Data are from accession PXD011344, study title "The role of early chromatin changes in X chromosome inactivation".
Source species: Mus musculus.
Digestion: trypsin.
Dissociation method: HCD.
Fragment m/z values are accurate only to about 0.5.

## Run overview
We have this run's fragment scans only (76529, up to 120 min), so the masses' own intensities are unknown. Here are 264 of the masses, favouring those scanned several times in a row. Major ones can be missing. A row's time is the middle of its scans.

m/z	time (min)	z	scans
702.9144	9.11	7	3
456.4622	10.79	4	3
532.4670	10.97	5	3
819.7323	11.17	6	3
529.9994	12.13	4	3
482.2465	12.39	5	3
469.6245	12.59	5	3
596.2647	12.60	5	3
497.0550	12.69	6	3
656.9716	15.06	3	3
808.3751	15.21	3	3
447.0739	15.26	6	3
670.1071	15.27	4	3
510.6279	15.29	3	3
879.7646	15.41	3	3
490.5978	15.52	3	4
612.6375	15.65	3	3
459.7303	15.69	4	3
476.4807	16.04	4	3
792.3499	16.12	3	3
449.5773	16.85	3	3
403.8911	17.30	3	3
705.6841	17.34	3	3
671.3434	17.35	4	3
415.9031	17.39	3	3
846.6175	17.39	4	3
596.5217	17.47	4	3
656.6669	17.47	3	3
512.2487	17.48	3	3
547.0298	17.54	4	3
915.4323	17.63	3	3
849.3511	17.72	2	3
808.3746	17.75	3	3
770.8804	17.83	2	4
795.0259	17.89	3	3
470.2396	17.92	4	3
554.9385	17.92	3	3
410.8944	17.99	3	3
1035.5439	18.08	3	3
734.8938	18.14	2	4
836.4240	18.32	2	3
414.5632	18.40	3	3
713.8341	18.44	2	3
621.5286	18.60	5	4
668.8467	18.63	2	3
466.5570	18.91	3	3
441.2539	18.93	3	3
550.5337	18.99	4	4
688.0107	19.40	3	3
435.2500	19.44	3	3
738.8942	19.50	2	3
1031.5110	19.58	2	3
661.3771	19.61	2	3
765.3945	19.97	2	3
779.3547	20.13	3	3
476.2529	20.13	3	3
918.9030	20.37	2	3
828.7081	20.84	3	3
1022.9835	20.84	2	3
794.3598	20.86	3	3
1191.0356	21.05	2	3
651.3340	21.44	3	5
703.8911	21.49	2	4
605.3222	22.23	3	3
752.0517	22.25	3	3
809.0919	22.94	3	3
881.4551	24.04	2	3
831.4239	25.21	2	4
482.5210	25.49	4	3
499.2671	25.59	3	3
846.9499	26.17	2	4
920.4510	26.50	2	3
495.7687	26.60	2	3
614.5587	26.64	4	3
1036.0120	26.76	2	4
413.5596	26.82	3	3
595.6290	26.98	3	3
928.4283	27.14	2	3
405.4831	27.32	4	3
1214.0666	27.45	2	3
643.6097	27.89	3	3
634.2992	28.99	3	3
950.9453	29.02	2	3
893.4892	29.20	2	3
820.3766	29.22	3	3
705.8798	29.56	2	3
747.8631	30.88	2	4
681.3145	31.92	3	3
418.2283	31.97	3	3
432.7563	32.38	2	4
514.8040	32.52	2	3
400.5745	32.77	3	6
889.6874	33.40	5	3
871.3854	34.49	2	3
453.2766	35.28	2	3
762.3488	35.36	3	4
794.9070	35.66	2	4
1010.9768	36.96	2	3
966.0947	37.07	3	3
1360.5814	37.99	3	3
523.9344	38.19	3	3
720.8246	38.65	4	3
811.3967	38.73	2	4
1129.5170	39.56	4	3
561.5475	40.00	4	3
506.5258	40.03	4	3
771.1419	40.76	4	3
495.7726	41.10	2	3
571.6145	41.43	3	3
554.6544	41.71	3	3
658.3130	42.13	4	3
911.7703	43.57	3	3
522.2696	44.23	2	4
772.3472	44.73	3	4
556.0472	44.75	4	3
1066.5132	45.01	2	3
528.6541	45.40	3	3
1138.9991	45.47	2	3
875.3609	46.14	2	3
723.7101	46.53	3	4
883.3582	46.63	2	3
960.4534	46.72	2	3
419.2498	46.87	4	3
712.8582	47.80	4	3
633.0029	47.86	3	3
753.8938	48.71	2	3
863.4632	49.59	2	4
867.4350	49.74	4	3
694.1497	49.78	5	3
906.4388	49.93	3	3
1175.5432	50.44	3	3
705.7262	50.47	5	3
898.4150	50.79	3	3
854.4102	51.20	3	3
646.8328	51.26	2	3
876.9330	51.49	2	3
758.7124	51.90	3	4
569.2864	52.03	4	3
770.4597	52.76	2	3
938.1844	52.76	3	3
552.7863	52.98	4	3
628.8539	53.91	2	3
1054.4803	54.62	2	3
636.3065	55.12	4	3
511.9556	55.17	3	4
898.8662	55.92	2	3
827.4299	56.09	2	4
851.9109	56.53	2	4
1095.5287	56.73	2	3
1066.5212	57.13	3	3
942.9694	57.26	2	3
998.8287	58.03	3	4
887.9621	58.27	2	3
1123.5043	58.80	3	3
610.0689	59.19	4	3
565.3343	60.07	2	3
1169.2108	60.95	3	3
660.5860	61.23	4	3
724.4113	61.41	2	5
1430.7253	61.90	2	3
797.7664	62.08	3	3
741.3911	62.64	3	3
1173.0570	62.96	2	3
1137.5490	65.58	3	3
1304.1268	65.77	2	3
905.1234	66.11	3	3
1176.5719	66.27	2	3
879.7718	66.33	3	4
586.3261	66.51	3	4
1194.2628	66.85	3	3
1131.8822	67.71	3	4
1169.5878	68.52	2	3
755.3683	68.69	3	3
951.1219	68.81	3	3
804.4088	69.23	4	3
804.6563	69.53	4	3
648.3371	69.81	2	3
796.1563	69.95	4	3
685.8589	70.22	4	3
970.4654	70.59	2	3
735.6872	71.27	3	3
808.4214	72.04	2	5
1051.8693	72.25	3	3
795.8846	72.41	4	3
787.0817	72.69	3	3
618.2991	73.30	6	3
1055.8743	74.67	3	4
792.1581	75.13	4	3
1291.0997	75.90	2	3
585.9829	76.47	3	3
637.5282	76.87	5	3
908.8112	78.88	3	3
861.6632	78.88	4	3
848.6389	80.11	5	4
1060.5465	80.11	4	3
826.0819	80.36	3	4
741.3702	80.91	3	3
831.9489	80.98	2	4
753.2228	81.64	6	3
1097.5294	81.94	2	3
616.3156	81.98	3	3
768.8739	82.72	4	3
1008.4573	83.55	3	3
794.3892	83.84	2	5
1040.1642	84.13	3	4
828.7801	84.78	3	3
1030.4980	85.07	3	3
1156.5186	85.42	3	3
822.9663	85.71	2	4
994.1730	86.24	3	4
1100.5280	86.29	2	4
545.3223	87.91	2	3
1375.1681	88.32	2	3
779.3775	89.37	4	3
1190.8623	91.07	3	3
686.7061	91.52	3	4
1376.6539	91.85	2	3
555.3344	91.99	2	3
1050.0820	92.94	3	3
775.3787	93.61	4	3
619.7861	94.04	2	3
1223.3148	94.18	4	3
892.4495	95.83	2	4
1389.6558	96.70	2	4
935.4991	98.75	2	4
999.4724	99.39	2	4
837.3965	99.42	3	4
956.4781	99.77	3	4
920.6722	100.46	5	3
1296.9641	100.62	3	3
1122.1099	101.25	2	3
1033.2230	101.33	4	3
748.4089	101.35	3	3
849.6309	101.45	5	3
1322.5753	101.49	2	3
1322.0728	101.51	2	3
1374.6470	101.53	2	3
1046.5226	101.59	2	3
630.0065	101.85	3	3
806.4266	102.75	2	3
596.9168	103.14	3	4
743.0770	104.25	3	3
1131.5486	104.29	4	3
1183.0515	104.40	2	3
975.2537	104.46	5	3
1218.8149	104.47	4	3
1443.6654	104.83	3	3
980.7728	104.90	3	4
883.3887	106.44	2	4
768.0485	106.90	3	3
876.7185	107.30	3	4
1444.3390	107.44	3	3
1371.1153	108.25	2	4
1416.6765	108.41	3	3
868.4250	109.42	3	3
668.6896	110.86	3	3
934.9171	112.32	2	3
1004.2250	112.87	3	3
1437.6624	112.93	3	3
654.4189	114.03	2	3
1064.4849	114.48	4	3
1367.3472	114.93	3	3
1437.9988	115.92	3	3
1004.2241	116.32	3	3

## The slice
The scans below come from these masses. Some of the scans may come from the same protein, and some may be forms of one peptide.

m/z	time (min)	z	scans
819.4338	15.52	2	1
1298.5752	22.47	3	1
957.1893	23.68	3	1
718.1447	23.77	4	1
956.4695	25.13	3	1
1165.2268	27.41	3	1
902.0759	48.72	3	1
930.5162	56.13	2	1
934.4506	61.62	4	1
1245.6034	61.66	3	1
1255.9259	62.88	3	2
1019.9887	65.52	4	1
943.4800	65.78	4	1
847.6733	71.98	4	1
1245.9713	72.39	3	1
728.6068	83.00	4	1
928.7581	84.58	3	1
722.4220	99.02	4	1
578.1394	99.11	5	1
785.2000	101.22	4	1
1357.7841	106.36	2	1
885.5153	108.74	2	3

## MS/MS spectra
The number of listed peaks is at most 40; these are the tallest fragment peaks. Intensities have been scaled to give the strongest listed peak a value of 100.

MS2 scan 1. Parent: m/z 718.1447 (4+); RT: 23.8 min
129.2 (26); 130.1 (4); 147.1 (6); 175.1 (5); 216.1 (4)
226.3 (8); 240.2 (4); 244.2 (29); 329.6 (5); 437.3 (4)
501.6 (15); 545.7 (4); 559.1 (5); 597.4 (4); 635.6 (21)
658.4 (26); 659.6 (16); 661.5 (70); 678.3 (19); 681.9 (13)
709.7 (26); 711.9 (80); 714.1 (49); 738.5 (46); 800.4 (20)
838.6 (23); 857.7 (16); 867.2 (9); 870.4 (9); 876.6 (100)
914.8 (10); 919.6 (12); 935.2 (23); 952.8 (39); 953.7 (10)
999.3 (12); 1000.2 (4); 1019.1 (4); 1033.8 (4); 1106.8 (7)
Fragment matches:
129.2 → y1-H2O
147.1 → y1
226.3 → y2-H2O
244.2 → y2
329.6 → y6 2+
437.3 → y8 2+
501.6 → y9 2+
559.1 → y10 2+
635.6 → y16 3+
658.4 → y6
678.3 → y17 3+
709.7 → b6
714.1 → precursor-H2O 4+
738.5 → b18 3+
838.6 → b7
876.6 → b22 3+
919.6 → y23 3+
935.2 → b15 2+
952.8 → y16 2+
999.3 → b16 2+
1033.8 → b17-H2O 2+
1106.8 → b18 2+
Best candidate: IDNRPLEKPYIREEDKSKPGFLPK (90%)
Protein: Protein PRRC2C (Prrc2c, Q3TLH4)

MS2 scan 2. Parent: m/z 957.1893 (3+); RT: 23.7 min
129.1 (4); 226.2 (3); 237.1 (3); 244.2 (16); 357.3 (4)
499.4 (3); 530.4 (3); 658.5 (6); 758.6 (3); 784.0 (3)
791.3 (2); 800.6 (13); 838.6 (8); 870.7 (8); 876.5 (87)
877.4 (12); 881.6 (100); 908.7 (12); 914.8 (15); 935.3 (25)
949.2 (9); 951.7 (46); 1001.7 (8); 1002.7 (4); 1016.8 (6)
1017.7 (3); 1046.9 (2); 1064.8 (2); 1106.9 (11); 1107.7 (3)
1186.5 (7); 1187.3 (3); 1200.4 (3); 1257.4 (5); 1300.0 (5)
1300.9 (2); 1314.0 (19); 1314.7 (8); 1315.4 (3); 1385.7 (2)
Same neutral mass as scan 1, in a different charge state and at about the same time. The peaks in common include that scan's b15 2+, b18 2+, b22 3+, y2 and y6.
Fragment matches:
129.1 → y1-H2O
226.2 → y2-H2O
244.2 → y2
357.3 → y3
499.4 → b4
658.5 → y6
791.3 → y20 3+
876.5 → b22 3+
881.6 → y22 3+
908.7 → b23 3+
935.3 → b15 2+
951.7 → precursor-H2O 3+
1001.7 → y9
1002.7 → y9 M+1
1016.8 → y17 2+
1106.9 → b18 2+
1186.5 → y20 2+
1257.4 → b21 2+
1314.0 → b22 2+
Best candidate: IDNRPLEKPYIREEDKSKPGFLPK (90%)
Protein: Protein PRRC2C (Prrc2c, Q3TLH4)

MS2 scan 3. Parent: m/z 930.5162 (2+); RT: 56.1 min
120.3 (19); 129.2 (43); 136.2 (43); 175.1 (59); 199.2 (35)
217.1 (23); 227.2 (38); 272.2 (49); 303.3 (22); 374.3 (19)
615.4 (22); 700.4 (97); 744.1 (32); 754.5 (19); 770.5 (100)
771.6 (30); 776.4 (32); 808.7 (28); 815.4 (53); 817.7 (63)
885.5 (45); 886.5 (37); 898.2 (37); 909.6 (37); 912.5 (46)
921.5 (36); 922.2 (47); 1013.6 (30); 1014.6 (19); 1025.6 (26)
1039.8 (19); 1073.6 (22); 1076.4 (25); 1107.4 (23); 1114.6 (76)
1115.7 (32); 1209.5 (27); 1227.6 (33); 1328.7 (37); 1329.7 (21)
Fragment matches:
120.3 → imm. F
175.1 → y1
199.2 → a2
227.2 → b2
303.3 → y2
374.3 → b3
615.4 → b6-H2O
700.4 → y12 2+
744.1 → y13 2+
770.5 → y6
771.6 → y6 M+1
808.7 → y14-H2O 2+
817.7 → y14 2+
885.5 → y7
921.5 → precursor-H2O 2+
1013.6 → y8
1014.6 → y8 M+1
1073.6 → b10-NH3
1114.6 → y9
1115.7 → y9 M+1
1227.6 → y10
1328.7 → y11
1329.7 → y11 M+1
Best candidate: LLFSATLTQDPEKLQR (99%)
Protein: ATP-dependent RNA helicase DDX51 (Ddx51, Q6P9R1)

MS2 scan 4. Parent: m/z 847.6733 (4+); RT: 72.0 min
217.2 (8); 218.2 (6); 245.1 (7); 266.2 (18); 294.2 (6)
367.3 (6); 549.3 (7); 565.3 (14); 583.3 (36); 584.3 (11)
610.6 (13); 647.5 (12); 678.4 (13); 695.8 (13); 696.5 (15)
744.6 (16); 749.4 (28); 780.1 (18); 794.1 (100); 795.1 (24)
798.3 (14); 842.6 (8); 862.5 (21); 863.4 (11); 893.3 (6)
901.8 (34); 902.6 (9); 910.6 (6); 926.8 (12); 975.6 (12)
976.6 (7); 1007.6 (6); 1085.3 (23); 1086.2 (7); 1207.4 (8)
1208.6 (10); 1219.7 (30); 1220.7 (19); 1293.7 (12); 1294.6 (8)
Fragment matches:
218.2 → y2
266.2 → b3
549.3 → y5
565.3 → b6
610.6 → y11 2+
647.5 → b13 2+
678.4 → y6
695.8 → b14 2+
744.6 → b15 2+
749.4 → y7
794.1 → b16 2+
842.6 → b17 2+
862.5 → y8
863.4 → y8 M+1
901.8 → y17 2+
926.8 → b19 2+
975.6 → y9
976.6 → y9 M+1
1085.3 → b22 2+
1207.4 → b24 2+
1219.7 → y11
1220.7 → y11 M+1
1293.7 → b13
1294.6 → b13 M+1
Best candidate: AGHLDAEASGLRDPPVPPATTDPFLLAESDEAK (99%)
Protein: Leucine zipper putative tumor suppressor 2 (Lzts2, Q91YU6)

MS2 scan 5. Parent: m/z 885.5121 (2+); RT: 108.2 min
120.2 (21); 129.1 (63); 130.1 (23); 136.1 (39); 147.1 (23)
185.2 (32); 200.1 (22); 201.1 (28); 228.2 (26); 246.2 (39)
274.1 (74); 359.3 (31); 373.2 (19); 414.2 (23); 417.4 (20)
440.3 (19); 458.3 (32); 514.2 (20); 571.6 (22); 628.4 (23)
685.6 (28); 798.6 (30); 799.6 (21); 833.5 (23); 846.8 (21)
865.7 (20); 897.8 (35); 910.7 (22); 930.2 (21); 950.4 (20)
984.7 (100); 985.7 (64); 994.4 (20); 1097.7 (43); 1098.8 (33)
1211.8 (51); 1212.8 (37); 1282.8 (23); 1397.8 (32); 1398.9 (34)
Fragment matches:
129.1 → y1-H2O
147.1 → y1
228.2 → y2-H2O
246.2 → y2 or a3
274.1 → b3
359.3 → y3
373.2 → b4
440.3 → y4-H2O
458.3 → y4
685.6 → y6
798.6 → y7
897.8 → y8
984.7 → y9
985.7 → y9 M+1
1097.7 → y10
1098.8 → y10 M+1
1211.8 → y11
1212.8 → y11 M+1
1282.8 → y12
1397.8 → y13
1398.9 → y13 M+1
Best candidate: GCIVDANLSVLNLVIVK (99%)
Protein: Small ribosomal subunit protein eS6 (Rps6, P62754)

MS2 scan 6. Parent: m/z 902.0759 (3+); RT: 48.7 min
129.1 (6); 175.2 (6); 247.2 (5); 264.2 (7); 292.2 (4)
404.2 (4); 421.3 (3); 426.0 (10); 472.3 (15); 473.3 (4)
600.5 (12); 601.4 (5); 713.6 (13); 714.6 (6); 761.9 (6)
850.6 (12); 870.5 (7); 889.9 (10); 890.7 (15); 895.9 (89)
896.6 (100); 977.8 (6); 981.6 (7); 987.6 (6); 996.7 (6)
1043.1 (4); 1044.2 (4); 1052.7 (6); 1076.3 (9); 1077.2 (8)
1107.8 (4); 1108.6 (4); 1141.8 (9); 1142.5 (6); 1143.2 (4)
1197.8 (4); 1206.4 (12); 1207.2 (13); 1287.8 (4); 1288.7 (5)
Fragment matches:
175.2 → y1
264.2 → a2
292.2 → b2
404.2 → b3-NH3
421.3 → b3
426.0 → y7 2+
472.3 → y4
473.3 → y4 M+1
600.5 → y5
601.4 → y5 M+1
713.6 → y6
714.6 → y6 M+1
850.6 → y7
895.9 → precursor-H2O 3+
981.6 → y8
987.6 → b17-H2O 2+
996.7 → b17 2+
1142.5 → y20 2+
1207.2 → y21 2+
1288.7 → y22 2+
Best candidate: QYEMGECTRGGFCNFMHLKPISR (90%)
Protein: Splicing factor U2AF 35 kDa subunit (U2af1, Q9D883)

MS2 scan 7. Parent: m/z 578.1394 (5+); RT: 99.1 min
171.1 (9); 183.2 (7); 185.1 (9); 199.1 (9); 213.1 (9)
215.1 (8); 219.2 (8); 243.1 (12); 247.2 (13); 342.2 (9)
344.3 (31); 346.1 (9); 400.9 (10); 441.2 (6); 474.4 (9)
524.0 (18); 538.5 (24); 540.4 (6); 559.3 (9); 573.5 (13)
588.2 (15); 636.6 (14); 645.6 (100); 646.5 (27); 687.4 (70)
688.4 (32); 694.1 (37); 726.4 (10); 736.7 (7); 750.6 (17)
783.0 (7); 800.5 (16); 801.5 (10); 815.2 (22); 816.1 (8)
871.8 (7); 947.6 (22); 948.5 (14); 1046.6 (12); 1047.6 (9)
Fragment matches:
183.2 → b2-NH3
344.3 → y6 2+
400.9 → y7 2+
441.2 → b4
474.4 → y8 2+
524.0 → y9 2+
538.5 → b10 2+
540.4 → b5
573.5 → y10 2+ or y5-NH3
588.2 → b11 2+
645.6 → b12 2+
687.4 → y6
688.4 → y6 M+1
694.1 → b13 2+
750.6 → b14 2+
800.5 → y7
801.5 → y7 M+1
815.2 → b15 2+
871.8 → b16 2+
947.6 → y8
948.5 → y8 M+1
1046.6 → y9
1047.6 → y9 M+1
Best candidate: KAQLVVIAHDVDPIELVVFLPALCRK (99%)
Protein: Large ribosomal subunit protein eL8 (Rpl7a, P12970)

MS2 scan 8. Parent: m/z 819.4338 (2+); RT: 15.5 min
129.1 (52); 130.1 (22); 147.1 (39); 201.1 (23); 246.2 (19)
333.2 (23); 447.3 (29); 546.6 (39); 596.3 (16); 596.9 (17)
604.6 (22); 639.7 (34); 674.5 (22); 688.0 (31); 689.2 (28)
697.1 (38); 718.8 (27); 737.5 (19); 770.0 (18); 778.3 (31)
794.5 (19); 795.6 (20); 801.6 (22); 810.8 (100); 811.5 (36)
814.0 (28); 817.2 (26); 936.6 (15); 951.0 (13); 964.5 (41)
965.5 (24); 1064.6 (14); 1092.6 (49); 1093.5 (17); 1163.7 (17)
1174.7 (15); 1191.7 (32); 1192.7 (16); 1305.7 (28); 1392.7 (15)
Fragment matches:
129.1 → y1-H2O
147.1 → y1
246.2 → y2
333.2 → y3
447.3 → y4
596.3 → b12 2+
674.5 → y6
697.1 → b14 2+
778.3 → b8
810.8 → precursor-H2O 2+
936.6 → a10
964.5 → b10
965.5 → b10 M+1
1064.6 → a11
1092.6 → b11
1093.5 → b11 M+1
1174.7 → y12
1191.7 → b12
1192.7 → b12 M+1
1305.7 → b13
1392.7 → b14
Best candidate: GSYRGGSISVQVNSVK (99%)
Protein: Nucleolar and coiled-body phosphoprotein 1 (Nolc1, E9Q5C9)

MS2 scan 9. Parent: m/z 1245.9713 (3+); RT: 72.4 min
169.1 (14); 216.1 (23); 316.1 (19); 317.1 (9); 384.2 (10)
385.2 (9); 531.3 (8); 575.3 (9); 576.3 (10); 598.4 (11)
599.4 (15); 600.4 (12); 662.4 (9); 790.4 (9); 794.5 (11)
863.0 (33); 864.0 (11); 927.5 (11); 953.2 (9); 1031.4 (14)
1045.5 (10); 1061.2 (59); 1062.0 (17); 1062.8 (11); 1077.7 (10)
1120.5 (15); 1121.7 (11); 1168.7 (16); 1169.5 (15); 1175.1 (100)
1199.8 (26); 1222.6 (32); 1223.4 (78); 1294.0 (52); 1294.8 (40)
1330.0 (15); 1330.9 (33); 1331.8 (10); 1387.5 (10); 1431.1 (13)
Fragment matches:
216.1 → b2
384.2 → b4
531.3 → b5
662.4 → b6
790.4 → b7
1031.4 → y19 2+
1077.7 → b10
1120.5 → y10
1121.7 → y10 M+1
1222.6 → y23 2+
1330.0 → y25 2+
Best candidate: SQPAFMQSSLSQPSVVLSGTAIHNFPAVQHQELAK isolated at M+1 (75%); SQPAFMQSSLSQPSVVLSGTAIHN(deam)FPAVQHQELAK (5%)
Protein: Protein PRRC2C (Prrc2c, Q3TLH4)

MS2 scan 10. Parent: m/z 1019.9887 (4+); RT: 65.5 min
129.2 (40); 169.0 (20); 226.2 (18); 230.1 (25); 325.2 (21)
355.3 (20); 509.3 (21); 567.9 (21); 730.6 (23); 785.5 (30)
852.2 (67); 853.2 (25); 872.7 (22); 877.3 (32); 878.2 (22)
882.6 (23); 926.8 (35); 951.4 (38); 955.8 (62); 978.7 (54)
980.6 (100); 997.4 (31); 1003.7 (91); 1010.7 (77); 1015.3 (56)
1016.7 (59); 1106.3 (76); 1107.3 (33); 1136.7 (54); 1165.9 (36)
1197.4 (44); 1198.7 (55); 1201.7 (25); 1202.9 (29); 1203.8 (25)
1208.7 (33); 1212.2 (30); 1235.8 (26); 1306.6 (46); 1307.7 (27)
Fragment matches:
129.2 → y1-H2O
230.1 → b2
852.2 → y16 2+
978.7 → y19 2+
1015.3 → precursor-H2O 4+
1106.3 → y22 2+
1201.7 → y11
1235.8 → b25 2+
Best candidate: TQGSSMSVDLESDVKDSVPASPGVPAADFPAETEQSKPSK isolated at M+1 (60%)
Protein: a variant or close relative of DNA topoisomerase 2-alpha (Top2a, Q01320), if the peptide is right

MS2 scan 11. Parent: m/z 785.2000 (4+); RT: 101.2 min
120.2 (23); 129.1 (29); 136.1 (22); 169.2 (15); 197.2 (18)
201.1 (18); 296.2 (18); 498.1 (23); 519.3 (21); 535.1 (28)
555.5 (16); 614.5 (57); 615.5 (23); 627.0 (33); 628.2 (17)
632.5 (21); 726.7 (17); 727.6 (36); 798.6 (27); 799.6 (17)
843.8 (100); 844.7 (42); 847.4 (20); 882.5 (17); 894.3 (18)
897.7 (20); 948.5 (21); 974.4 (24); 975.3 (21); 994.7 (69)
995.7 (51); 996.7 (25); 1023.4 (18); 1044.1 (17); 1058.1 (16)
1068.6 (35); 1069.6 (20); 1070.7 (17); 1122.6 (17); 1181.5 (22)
Fragment matches:
498.1 → y10 2+
535.1 → b10 2+
614.5 → y6
615.5 → y6 M+1
627.0 → b12 2+
727.6 → y7
798.6 → y8
799.6 → y8 M+1
843.8 → y17 2+
882.5 → b8
894.3 → y18 2+
897.7 → y9
994.7 → y10
995.7 → y10 M+1
1068.6 → b10
1069.6 → b10 M+1
Best candidate: MLVARDPVGEIAVTPPTPVSLPVALPAVATR (90%)
Protein: InaD-like protein (Patj, Q63ZW7)

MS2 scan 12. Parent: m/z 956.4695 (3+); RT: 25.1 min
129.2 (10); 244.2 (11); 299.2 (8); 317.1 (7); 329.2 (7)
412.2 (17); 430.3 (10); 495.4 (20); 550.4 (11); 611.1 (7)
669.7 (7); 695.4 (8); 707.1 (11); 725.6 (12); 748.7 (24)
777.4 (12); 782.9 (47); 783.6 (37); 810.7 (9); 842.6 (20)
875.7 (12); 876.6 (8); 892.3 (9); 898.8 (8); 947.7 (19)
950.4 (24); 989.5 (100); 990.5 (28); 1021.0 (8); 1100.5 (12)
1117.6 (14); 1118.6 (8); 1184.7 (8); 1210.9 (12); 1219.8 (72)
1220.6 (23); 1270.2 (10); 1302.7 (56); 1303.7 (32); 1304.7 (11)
Fragment matches:
129.2 → y1-H2O
244.2 → y2
329.2 → b4
412.2 → b5-H2O
430.3 → b5
495.4 → y10 2+
777.4 → y8
810.7 → b18-H2O 2+
842.6 → y17 2+
892.3 → y9
950.4 → y19 2+
989.5 → y10
990.5 → y10 M+1
1021.0 → y21 2+
1100.5 → y11-NH3
1117.6 → y11
1118.6 → y11 M+1
1184.7 → b13
1219.8 → y25 2+
1270.2 → y26 2+
Best candidate: LSGATPNGEAAKSPPTASLQPDSSGSSQPK (90%)
Protein: Liprin-beta-2 (Ppfibp2, O35711)

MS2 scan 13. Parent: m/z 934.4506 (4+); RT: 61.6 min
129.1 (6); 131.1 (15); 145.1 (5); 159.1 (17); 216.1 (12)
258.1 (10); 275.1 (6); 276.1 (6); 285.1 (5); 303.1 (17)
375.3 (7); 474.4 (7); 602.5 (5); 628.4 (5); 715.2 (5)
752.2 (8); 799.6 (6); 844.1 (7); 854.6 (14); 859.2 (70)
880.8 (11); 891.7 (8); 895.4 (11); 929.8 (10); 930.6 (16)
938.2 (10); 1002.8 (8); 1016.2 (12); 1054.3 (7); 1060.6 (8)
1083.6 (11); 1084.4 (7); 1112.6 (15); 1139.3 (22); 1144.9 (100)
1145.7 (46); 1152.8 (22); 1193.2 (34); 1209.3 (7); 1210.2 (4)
Fragment matches:
129.1 → y1-H2O
131.1 → a2
159.1 → b2
216.1 → b3
258.1 → y2-H2O
275.1 → a4
285.1 → b4-H2O
303.1 → b4
375.3 → y3
474.4 → y4
602.5 → y5
752.2 → y13 2+
844.1 → y15 2+
930.6 → b18 2+
938.2 → y17 2+
1002.8 → y18 2+
1016.2 → y27 3+ or b20-NH3 2+
1054.3 → y28 3+
1083.6 → y29 3+
1112.6 → y30 3+
1144.9 → y31 3+
1152.8 → y21 2+
1209.3 → y22 2+
Best candidate: SAGSPSSDQDEKQLGQDESTAITSEQNDILKVVEK isolated at M+1 (25%); SAGSPSSDQDEKQLGQDESTAITSEQN(deam)DILKVVEK (15%); SAGSPSSDQDEKQLGQDESTAITSEQ(deam)NDILKVVEK (15%); SAGSPSSDQDEKQ(deam)LGQDESTAITSEQNDILKVVEK (10%)
Protein: Protein PRRC2C (Prrc2c, Q3TLH4), if the peptide is right

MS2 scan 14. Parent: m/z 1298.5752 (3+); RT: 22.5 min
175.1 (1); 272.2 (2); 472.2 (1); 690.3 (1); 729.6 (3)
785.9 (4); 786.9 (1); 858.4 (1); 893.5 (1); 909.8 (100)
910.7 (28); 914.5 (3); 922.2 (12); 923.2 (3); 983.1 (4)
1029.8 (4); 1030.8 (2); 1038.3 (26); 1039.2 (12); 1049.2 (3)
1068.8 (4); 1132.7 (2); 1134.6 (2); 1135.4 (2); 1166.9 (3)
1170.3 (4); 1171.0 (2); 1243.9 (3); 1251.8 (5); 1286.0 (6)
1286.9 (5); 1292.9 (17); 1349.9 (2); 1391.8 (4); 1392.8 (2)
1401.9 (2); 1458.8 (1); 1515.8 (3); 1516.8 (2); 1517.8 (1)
Fragment matches:
472.2 → y4
690.3 → b7
914.5 → b17 2+
983.1 → b18 2+
1068.8 → y28 3+
1134.6 → b21 2+
1166.9 → y20 2+
1170.3 → b22 2+
1251.8 → b23 2+
1391.8 → y12
1392.8 → y12 M+1
Best candidate: SAEETGDARPETAMDHEHMTAAYPVEHSQLETHSK isolated at M+1 (35%)
Protein: Protein PRRC2C (Prrc2c, Q3TLH4), if the peptide is right

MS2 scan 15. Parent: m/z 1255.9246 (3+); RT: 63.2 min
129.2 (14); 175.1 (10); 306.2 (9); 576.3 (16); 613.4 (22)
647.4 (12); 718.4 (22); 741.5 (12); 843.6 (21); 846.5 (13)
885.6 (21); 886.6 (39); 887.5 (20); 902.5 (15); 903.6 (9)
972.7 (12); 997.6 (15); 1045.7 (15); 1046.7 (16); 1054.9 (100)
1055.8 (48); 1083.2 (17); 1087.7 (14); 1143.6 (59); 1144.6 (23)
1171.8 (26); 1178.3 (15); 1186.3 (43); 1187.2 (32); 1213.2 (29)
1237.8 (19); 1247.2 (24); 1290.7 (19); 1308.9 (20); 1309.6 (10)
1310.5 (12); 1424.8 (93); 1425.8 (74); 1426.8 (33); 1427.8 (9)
Fragment matches:
129.2 → y1-H2O
576.3 → y5
647.4 → y6
718.4 → y7
846.5 → y8
1045.7 → b20 2+
1046.7 → y10
1143.6 → y11
1144.6 → y11 M+1
1237.8 → y22-H2O 2+ or b23 2+
1290.7 → y12
Best candidate: SWASNKQGGQGDGIQVNSQFQQEFPSLQAAGDQEK isolated at M+1 (85%)
Protein: Protein PRRC2C (Prrc2c, Q3TLH4)

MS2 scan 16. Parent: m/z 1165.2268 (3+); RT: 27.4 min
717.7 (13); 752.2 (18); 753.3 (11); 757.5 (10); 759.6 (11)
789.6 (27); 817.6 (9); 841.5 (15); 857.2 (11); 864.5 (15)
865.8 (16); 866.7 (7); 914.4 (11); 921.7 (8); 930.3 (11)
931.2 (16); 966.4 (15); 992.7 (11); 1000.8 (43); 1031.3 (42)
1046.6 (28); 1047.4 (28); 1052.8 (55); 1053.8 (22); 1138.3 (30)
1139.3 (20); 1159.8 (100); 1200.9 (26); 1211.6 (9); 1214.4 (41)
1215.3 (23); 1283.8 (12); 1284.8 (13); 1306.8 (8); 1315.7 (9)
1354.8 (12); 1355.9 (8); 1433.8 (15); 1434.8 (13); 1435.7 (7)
Fragment matches:
817.6 → y15 2+
864.5 → y7
865.8 → b15 2+
966.4 → b17 2+
992.7 → y8
1046.6 → y9-NH3 or a9
1159.8 → y21 2+
1354.8 → b25-H2O 2+
1433.8 → y13
1434.8 → y13 M+1
Best candidate: QDSNRSEKETTQVVQEAEPESGAQPRPGYFK isolated at M+1 (80%)
Protein: Protein PRRC2C (Prrc2c, Q3TLH4), if the peptide is right

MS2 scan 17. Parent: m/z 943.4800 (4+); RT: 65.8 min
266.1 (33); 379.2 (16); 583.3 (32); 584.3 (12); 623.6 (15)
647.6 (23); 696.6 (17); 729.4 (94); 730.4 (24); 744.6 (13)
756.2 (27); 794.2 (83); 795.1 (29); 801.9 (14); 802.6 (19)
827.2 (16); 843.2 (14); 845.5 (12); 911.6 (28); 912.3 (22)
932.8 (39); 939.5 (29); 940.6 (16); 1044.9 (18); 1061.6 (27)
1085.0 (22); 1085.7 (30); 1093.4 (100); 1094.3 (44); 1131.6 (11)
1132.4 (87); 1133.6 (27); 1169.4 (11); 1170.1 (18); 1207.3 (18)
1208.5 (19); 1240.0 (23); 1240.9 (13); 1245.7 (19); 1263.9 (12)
Against scan 4, the neutral mass is about 383.23 Da heavier. Recurring here: scan 4's b3, b13 2+, b15 2+, b16 2+, b22 2+ and b24 2+. Moved by the same mass, divided by the ion's charge: scan 4's y6 to 1061.6 (y9 here), y7 to 1132.4 (y10 here), y8 to 1245.7 (y11 here), y11 2+ to 801.9 (y14 2+ here).
Fragment matches:
266.1 → b3
379.2 → b4
583.3 → y5-H2O
584.3 → y5-H2O M+1
623.6 → y11 2+
647.6 → b13 2+
729.4 → y20 3+
730.4 → y6
744.6 → b15 2+
756.2 → b23 3+ or y21-H2O 3+
794.2 → b16 2+
801.9 → y14 2+
845.5 → y7
1044.9 → y19 2+
1061.6 → y9
1085.0 → b22 2+
1093.4 → y20 2+ or y31 3+
1131.6 → y32 3+
1132.4 → y10
1169.4 → y33 3+
1207.3 → b24 2+
1240.0 → y23 2+
1245.7 → y11
1263.9 → b25 2+
Best candidate: AGHLDAEASGLRDPPVPPATTDPFLLAESDEAKVQR (90%)
Protein: Leucine zipper putative tumor suppressor 2 (Lzts2, Q91YU6)

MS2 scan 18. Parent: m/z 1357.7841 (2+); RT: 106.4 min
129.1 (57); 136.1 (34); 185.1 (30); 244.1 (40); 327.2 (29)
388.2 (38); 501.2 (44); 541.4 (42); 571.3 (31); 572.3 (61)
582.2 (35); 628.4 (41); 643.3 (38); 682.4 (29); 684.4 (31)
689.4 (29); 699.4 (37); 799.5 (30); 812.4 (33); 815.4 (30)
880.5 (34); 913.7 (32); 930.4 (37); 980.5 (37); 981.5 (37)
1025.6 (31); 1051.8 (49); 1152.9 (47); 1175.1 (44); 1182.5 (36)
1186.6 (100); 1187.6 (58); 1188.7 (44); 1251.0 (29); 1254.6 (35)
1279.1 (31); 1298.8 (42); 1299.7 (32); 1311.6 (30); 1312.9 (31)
Fragment matches: no ion series assigned
Best candidate: no confident match

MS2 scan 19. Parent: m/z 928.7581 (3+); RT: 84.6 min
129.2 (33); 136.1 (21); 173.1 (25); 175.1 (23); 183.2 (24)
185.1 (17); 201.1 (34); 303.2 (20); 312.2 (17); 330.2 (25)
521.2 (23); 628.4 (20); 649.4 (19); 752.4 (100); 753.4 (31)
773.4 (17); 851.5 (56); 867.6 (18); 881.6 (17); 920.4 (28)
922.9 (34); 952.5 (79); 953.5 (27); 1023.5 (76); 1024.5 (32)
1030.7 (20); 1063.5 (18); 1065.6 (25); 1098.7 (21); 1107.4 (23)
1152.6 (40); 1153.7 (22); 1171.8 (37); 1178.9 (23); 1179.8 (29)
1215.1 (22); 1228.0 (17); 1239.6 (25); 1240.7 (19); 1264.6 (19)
Fragment matches:
173.1 → a2
175.1 → y1
183.2 → b2-H2O
201.1 → b2
303.2 → y3
312.2 → b3-H2O
330.2 → b3
521.2 → y5
649.4 → y6
752.4 → y7
753.4 → y7 M+1
773.4 → b13 2+
851.5 → y8
881.6 → b15 2+
922.9 → precursor-H2O 3+
952.5 → y9
953.5 → y9 M+1
1023.5 → y10
1024.5 → y10 M+1
1065.6 → b9-H2O
1098.7 → y20-H2O 2+
1107.4 → y20 2+
1152.6 → y11
1153.7 → y11 M+1
1171.8 → y21 2+
1228.0 → y22 2+
1239.6 → y12
1240.7 → y12 M+1
Best candidate: EAELQQLRDSMDESEATVCQAFGAR (99%)
Protein: Leucine zipper putative tumor suppressor 2 (Lzts2, Q91YU6)

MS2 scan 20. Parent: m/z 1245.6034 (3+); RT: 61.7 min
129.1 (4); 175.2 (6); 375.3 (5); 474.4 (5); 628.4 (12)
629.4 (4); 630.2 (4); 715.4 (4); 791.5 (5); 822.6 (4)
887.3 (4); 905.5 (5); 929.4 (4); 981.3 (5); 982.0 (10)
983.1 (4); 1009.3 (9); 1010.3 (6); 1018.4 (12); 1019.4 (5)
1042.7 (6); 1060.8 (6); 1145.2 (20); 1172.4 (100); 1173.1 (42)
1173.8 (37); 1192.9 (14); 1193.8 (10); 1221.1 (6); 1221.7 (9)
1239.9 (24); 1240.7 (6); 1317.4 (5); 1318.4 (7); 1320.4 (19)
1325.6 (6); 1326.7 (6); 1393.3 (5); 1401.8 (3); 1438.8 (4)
Fragment matches:
129.1 → y1-H2O
375.3 → y3
474.4 → y4
715.4 → y6
1172.4 → b12-NH3
1173.8 → y32 3+
1192.9 → y33 3+
1317.4 → b13
Best candidate: SAGSPSSDQDEKQLGQDESTAITSEQNDILKVVEK isolated at M+1 (60%)
Protein: Protein PRRC2C (Prrc2c, Q3TLH4), if the peptide is right

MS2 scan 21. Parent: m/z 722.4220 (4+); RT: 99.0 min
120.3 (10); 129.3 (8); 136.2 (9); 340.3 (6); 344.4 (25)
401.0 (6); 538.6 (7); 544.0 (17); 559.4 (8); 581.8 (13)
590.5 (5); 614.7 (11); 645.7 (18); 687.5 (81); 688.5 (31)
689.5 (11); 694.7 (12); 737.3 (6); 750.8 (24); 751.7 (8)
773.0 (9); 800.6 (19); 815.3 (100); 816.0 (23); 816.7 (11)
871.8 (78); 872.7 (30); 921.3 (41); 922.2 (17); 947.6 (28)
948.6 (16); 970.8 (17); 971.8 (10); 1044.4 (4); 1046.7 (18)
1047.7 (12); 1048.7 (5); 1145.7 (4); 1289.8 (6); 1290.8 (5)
Same neutral mass as scan 7, in a different charge state and at about the same time. The peaks in common include that scan's b15 2+, b16 2+, y6, y6 2+, y7, y7 2+, y8 and y9.
Fragment matches:
120.3 → imm. F
129.3 → y1-H2O
344.4 → y6 2+
401.0 → y7 2+
538.6 → b10 2+
544.0 → b15 3+
581.8 → b16 3+
590.5 → y5
614.7 → b17 3+
645.7 → b12 2+
687.5 → y6
688.5 → y6 M+1
750.8 → b14 2+
800.6 → y7
815.3 → b15 2+
871.8 → b16 2+
921.3 → b17 2+
947.6 → y8
948.6 → y8 M+1
970.8 → b18 2+
1044.4 → b19 2+
1046.7 → y9
1047.7 → y9 M+1
1145.7 → y10
1289.8 → b12
1290.8 → b12 M+1
Best candidate: KAQLVVIAHDVDPIELVVFLPALCRK (99%)
Protein: Large ribosomal subunit protein eL8 (Rpl7a, P12970)

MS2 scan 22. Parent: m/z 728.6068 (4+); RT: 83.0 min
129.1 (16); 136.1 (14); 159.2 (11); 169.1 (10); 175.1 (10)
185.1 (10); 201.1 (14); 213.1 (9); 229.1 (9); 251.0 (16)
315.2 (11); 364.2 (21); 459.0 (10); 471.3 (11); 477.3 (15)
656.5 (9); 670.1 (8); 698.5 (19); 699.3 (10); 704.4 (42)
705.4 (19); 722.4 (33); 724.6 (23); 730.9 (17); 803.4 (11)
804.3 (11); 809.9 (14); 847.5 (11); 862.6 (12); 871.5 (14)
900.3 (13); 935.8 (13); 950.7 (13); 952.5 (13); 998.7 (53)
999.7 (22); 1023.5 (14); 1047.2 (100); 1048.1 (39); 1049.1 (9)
Fragment matches:
129.1 → y1-H2O
136.1 → imm. Y
251.0 → b2
364.2 → b3
459.0 → b9 2+
477.3 → b4
698.5 → y17 3+
704.4 → b7-H2O
705.4 → b7-H2O M+1
722.4 → b7
730.9 → y18 3+
952.5 → y7
998.7 → y16 2+
1023.5 → y8
1047.2 → y17 2+
Best candidate: (ac)-AHLLTSGPPPDEQDFIQAYEEVREK (90%)
Protein: Isoform PLEC-1F of Plectin (Plec, Q9QXS1-13)

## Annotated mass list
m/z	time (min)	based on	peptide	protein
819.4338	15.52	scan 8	GSYRGGSISVQVNSVK	Nolc1
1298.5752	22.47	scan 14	SAEETGDARPETAMDHEHMTAAYPVEHSQLETHSK isolated at M+1 (only a guess)	Prrc2c, if the peptide is right
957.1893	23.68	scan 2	IDNRPLEKPYIREEDKSKPGFLPK	Prrc2c
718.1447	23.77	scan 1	IDNRPLEKPYIREEDKSKPGFLPK	Prrc2c
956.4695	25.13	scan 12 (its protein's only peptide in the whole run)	LSGATPNGEAAKSPPTASLQPDSSGSSQPK	Ppfibp2 (rests on one peptide)
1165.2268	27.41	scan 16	QDSNRSEKETTQVVQEAEPESGAQPRPGYFK isolated at M+1 (uncertain)	Prrc2c, if the peptide is right
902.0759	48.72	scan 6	QYEMGECTRGGFCNFMHLKPISR	U2af1
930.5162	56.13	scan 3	LLFSATLTQDPEKLQR	Ddx51
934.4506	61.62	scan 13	SAGSPSSDQDEKQLGQDESTAITSEQNDILKVVEK isolated at M+1 (only a guess)	Prrc2c, if the peptide is right
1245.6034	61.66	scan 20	SAGSPSSDQDEKQLGQDESTAITSEQNDILKVVEK isolated at M+1 (uncertain)	Prrc2c, if the peptide is right
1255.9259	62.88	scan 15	SWASNKQGGQGDGIQVNSQFQQEFPSLQAAGDQEK isolated at M+1	Prrc2c
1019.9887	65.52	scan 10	TQGSSMSVDLESDVKDSVPASPGVPAADFPAETEQSKPSK isolated at M+1 (uncertain)	a variant or close relative of Top2a, if the peptide is right
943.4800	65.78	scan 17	AGHLDAEASGLRDPPVPPATTDPFLLAESDEAKVQR	Lzts2
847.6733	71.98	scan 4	AGHLDAEASGLRDPPVPPATTDPFLLAESDEAK	Lzts2
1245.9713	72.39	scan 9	SQPAFMQSSLSQPSVVLSGTAIHNFPAVQHQELAK isolated at M+1 (modification uncertain)	Prrc2c
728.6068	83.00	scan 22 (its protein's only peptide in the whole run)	(ac)-AHLLTSGPPPDEQDFIQAYEEVREK	Plec (rests on one peptide)
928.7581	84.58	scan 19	EAELQQLRDSMDESEATVCQAFGAR	Lzts2
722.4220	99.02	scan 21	KAQLVVIAHDVDPIELVVFLPALCRK	Rpl7a
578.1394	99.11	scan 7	KAQLVVIAHDVDPIELVVFLPALCRK	Rpl7a
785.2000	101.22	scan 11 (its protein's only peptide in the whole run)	MLVARDPVGEIAVTPPTPVSLPVALPAVATR	Patj (rests on one peptide)
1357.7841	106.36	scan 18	no label	-
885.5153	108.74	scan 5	GCIVDANLSVLNLVIVK	Rps6

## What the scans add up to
- Scans 1, 2, 9 and 15: 3 peptides of Protein PRRC2C (Prrc2c, Q3TLH4). These scans cover residues 122-156, 1286-1309 and 2421-2455 of its 2846 residues. Scans 13, 14, 16 and 20 may belong here too.
- Scans 4, 17 and 19: 3 peptides of Leucine zipper putative tumor suppressor 2 (Lzts2, Q91YU6). These scans cover residues 338-362 and 529-564 of its 671 residues.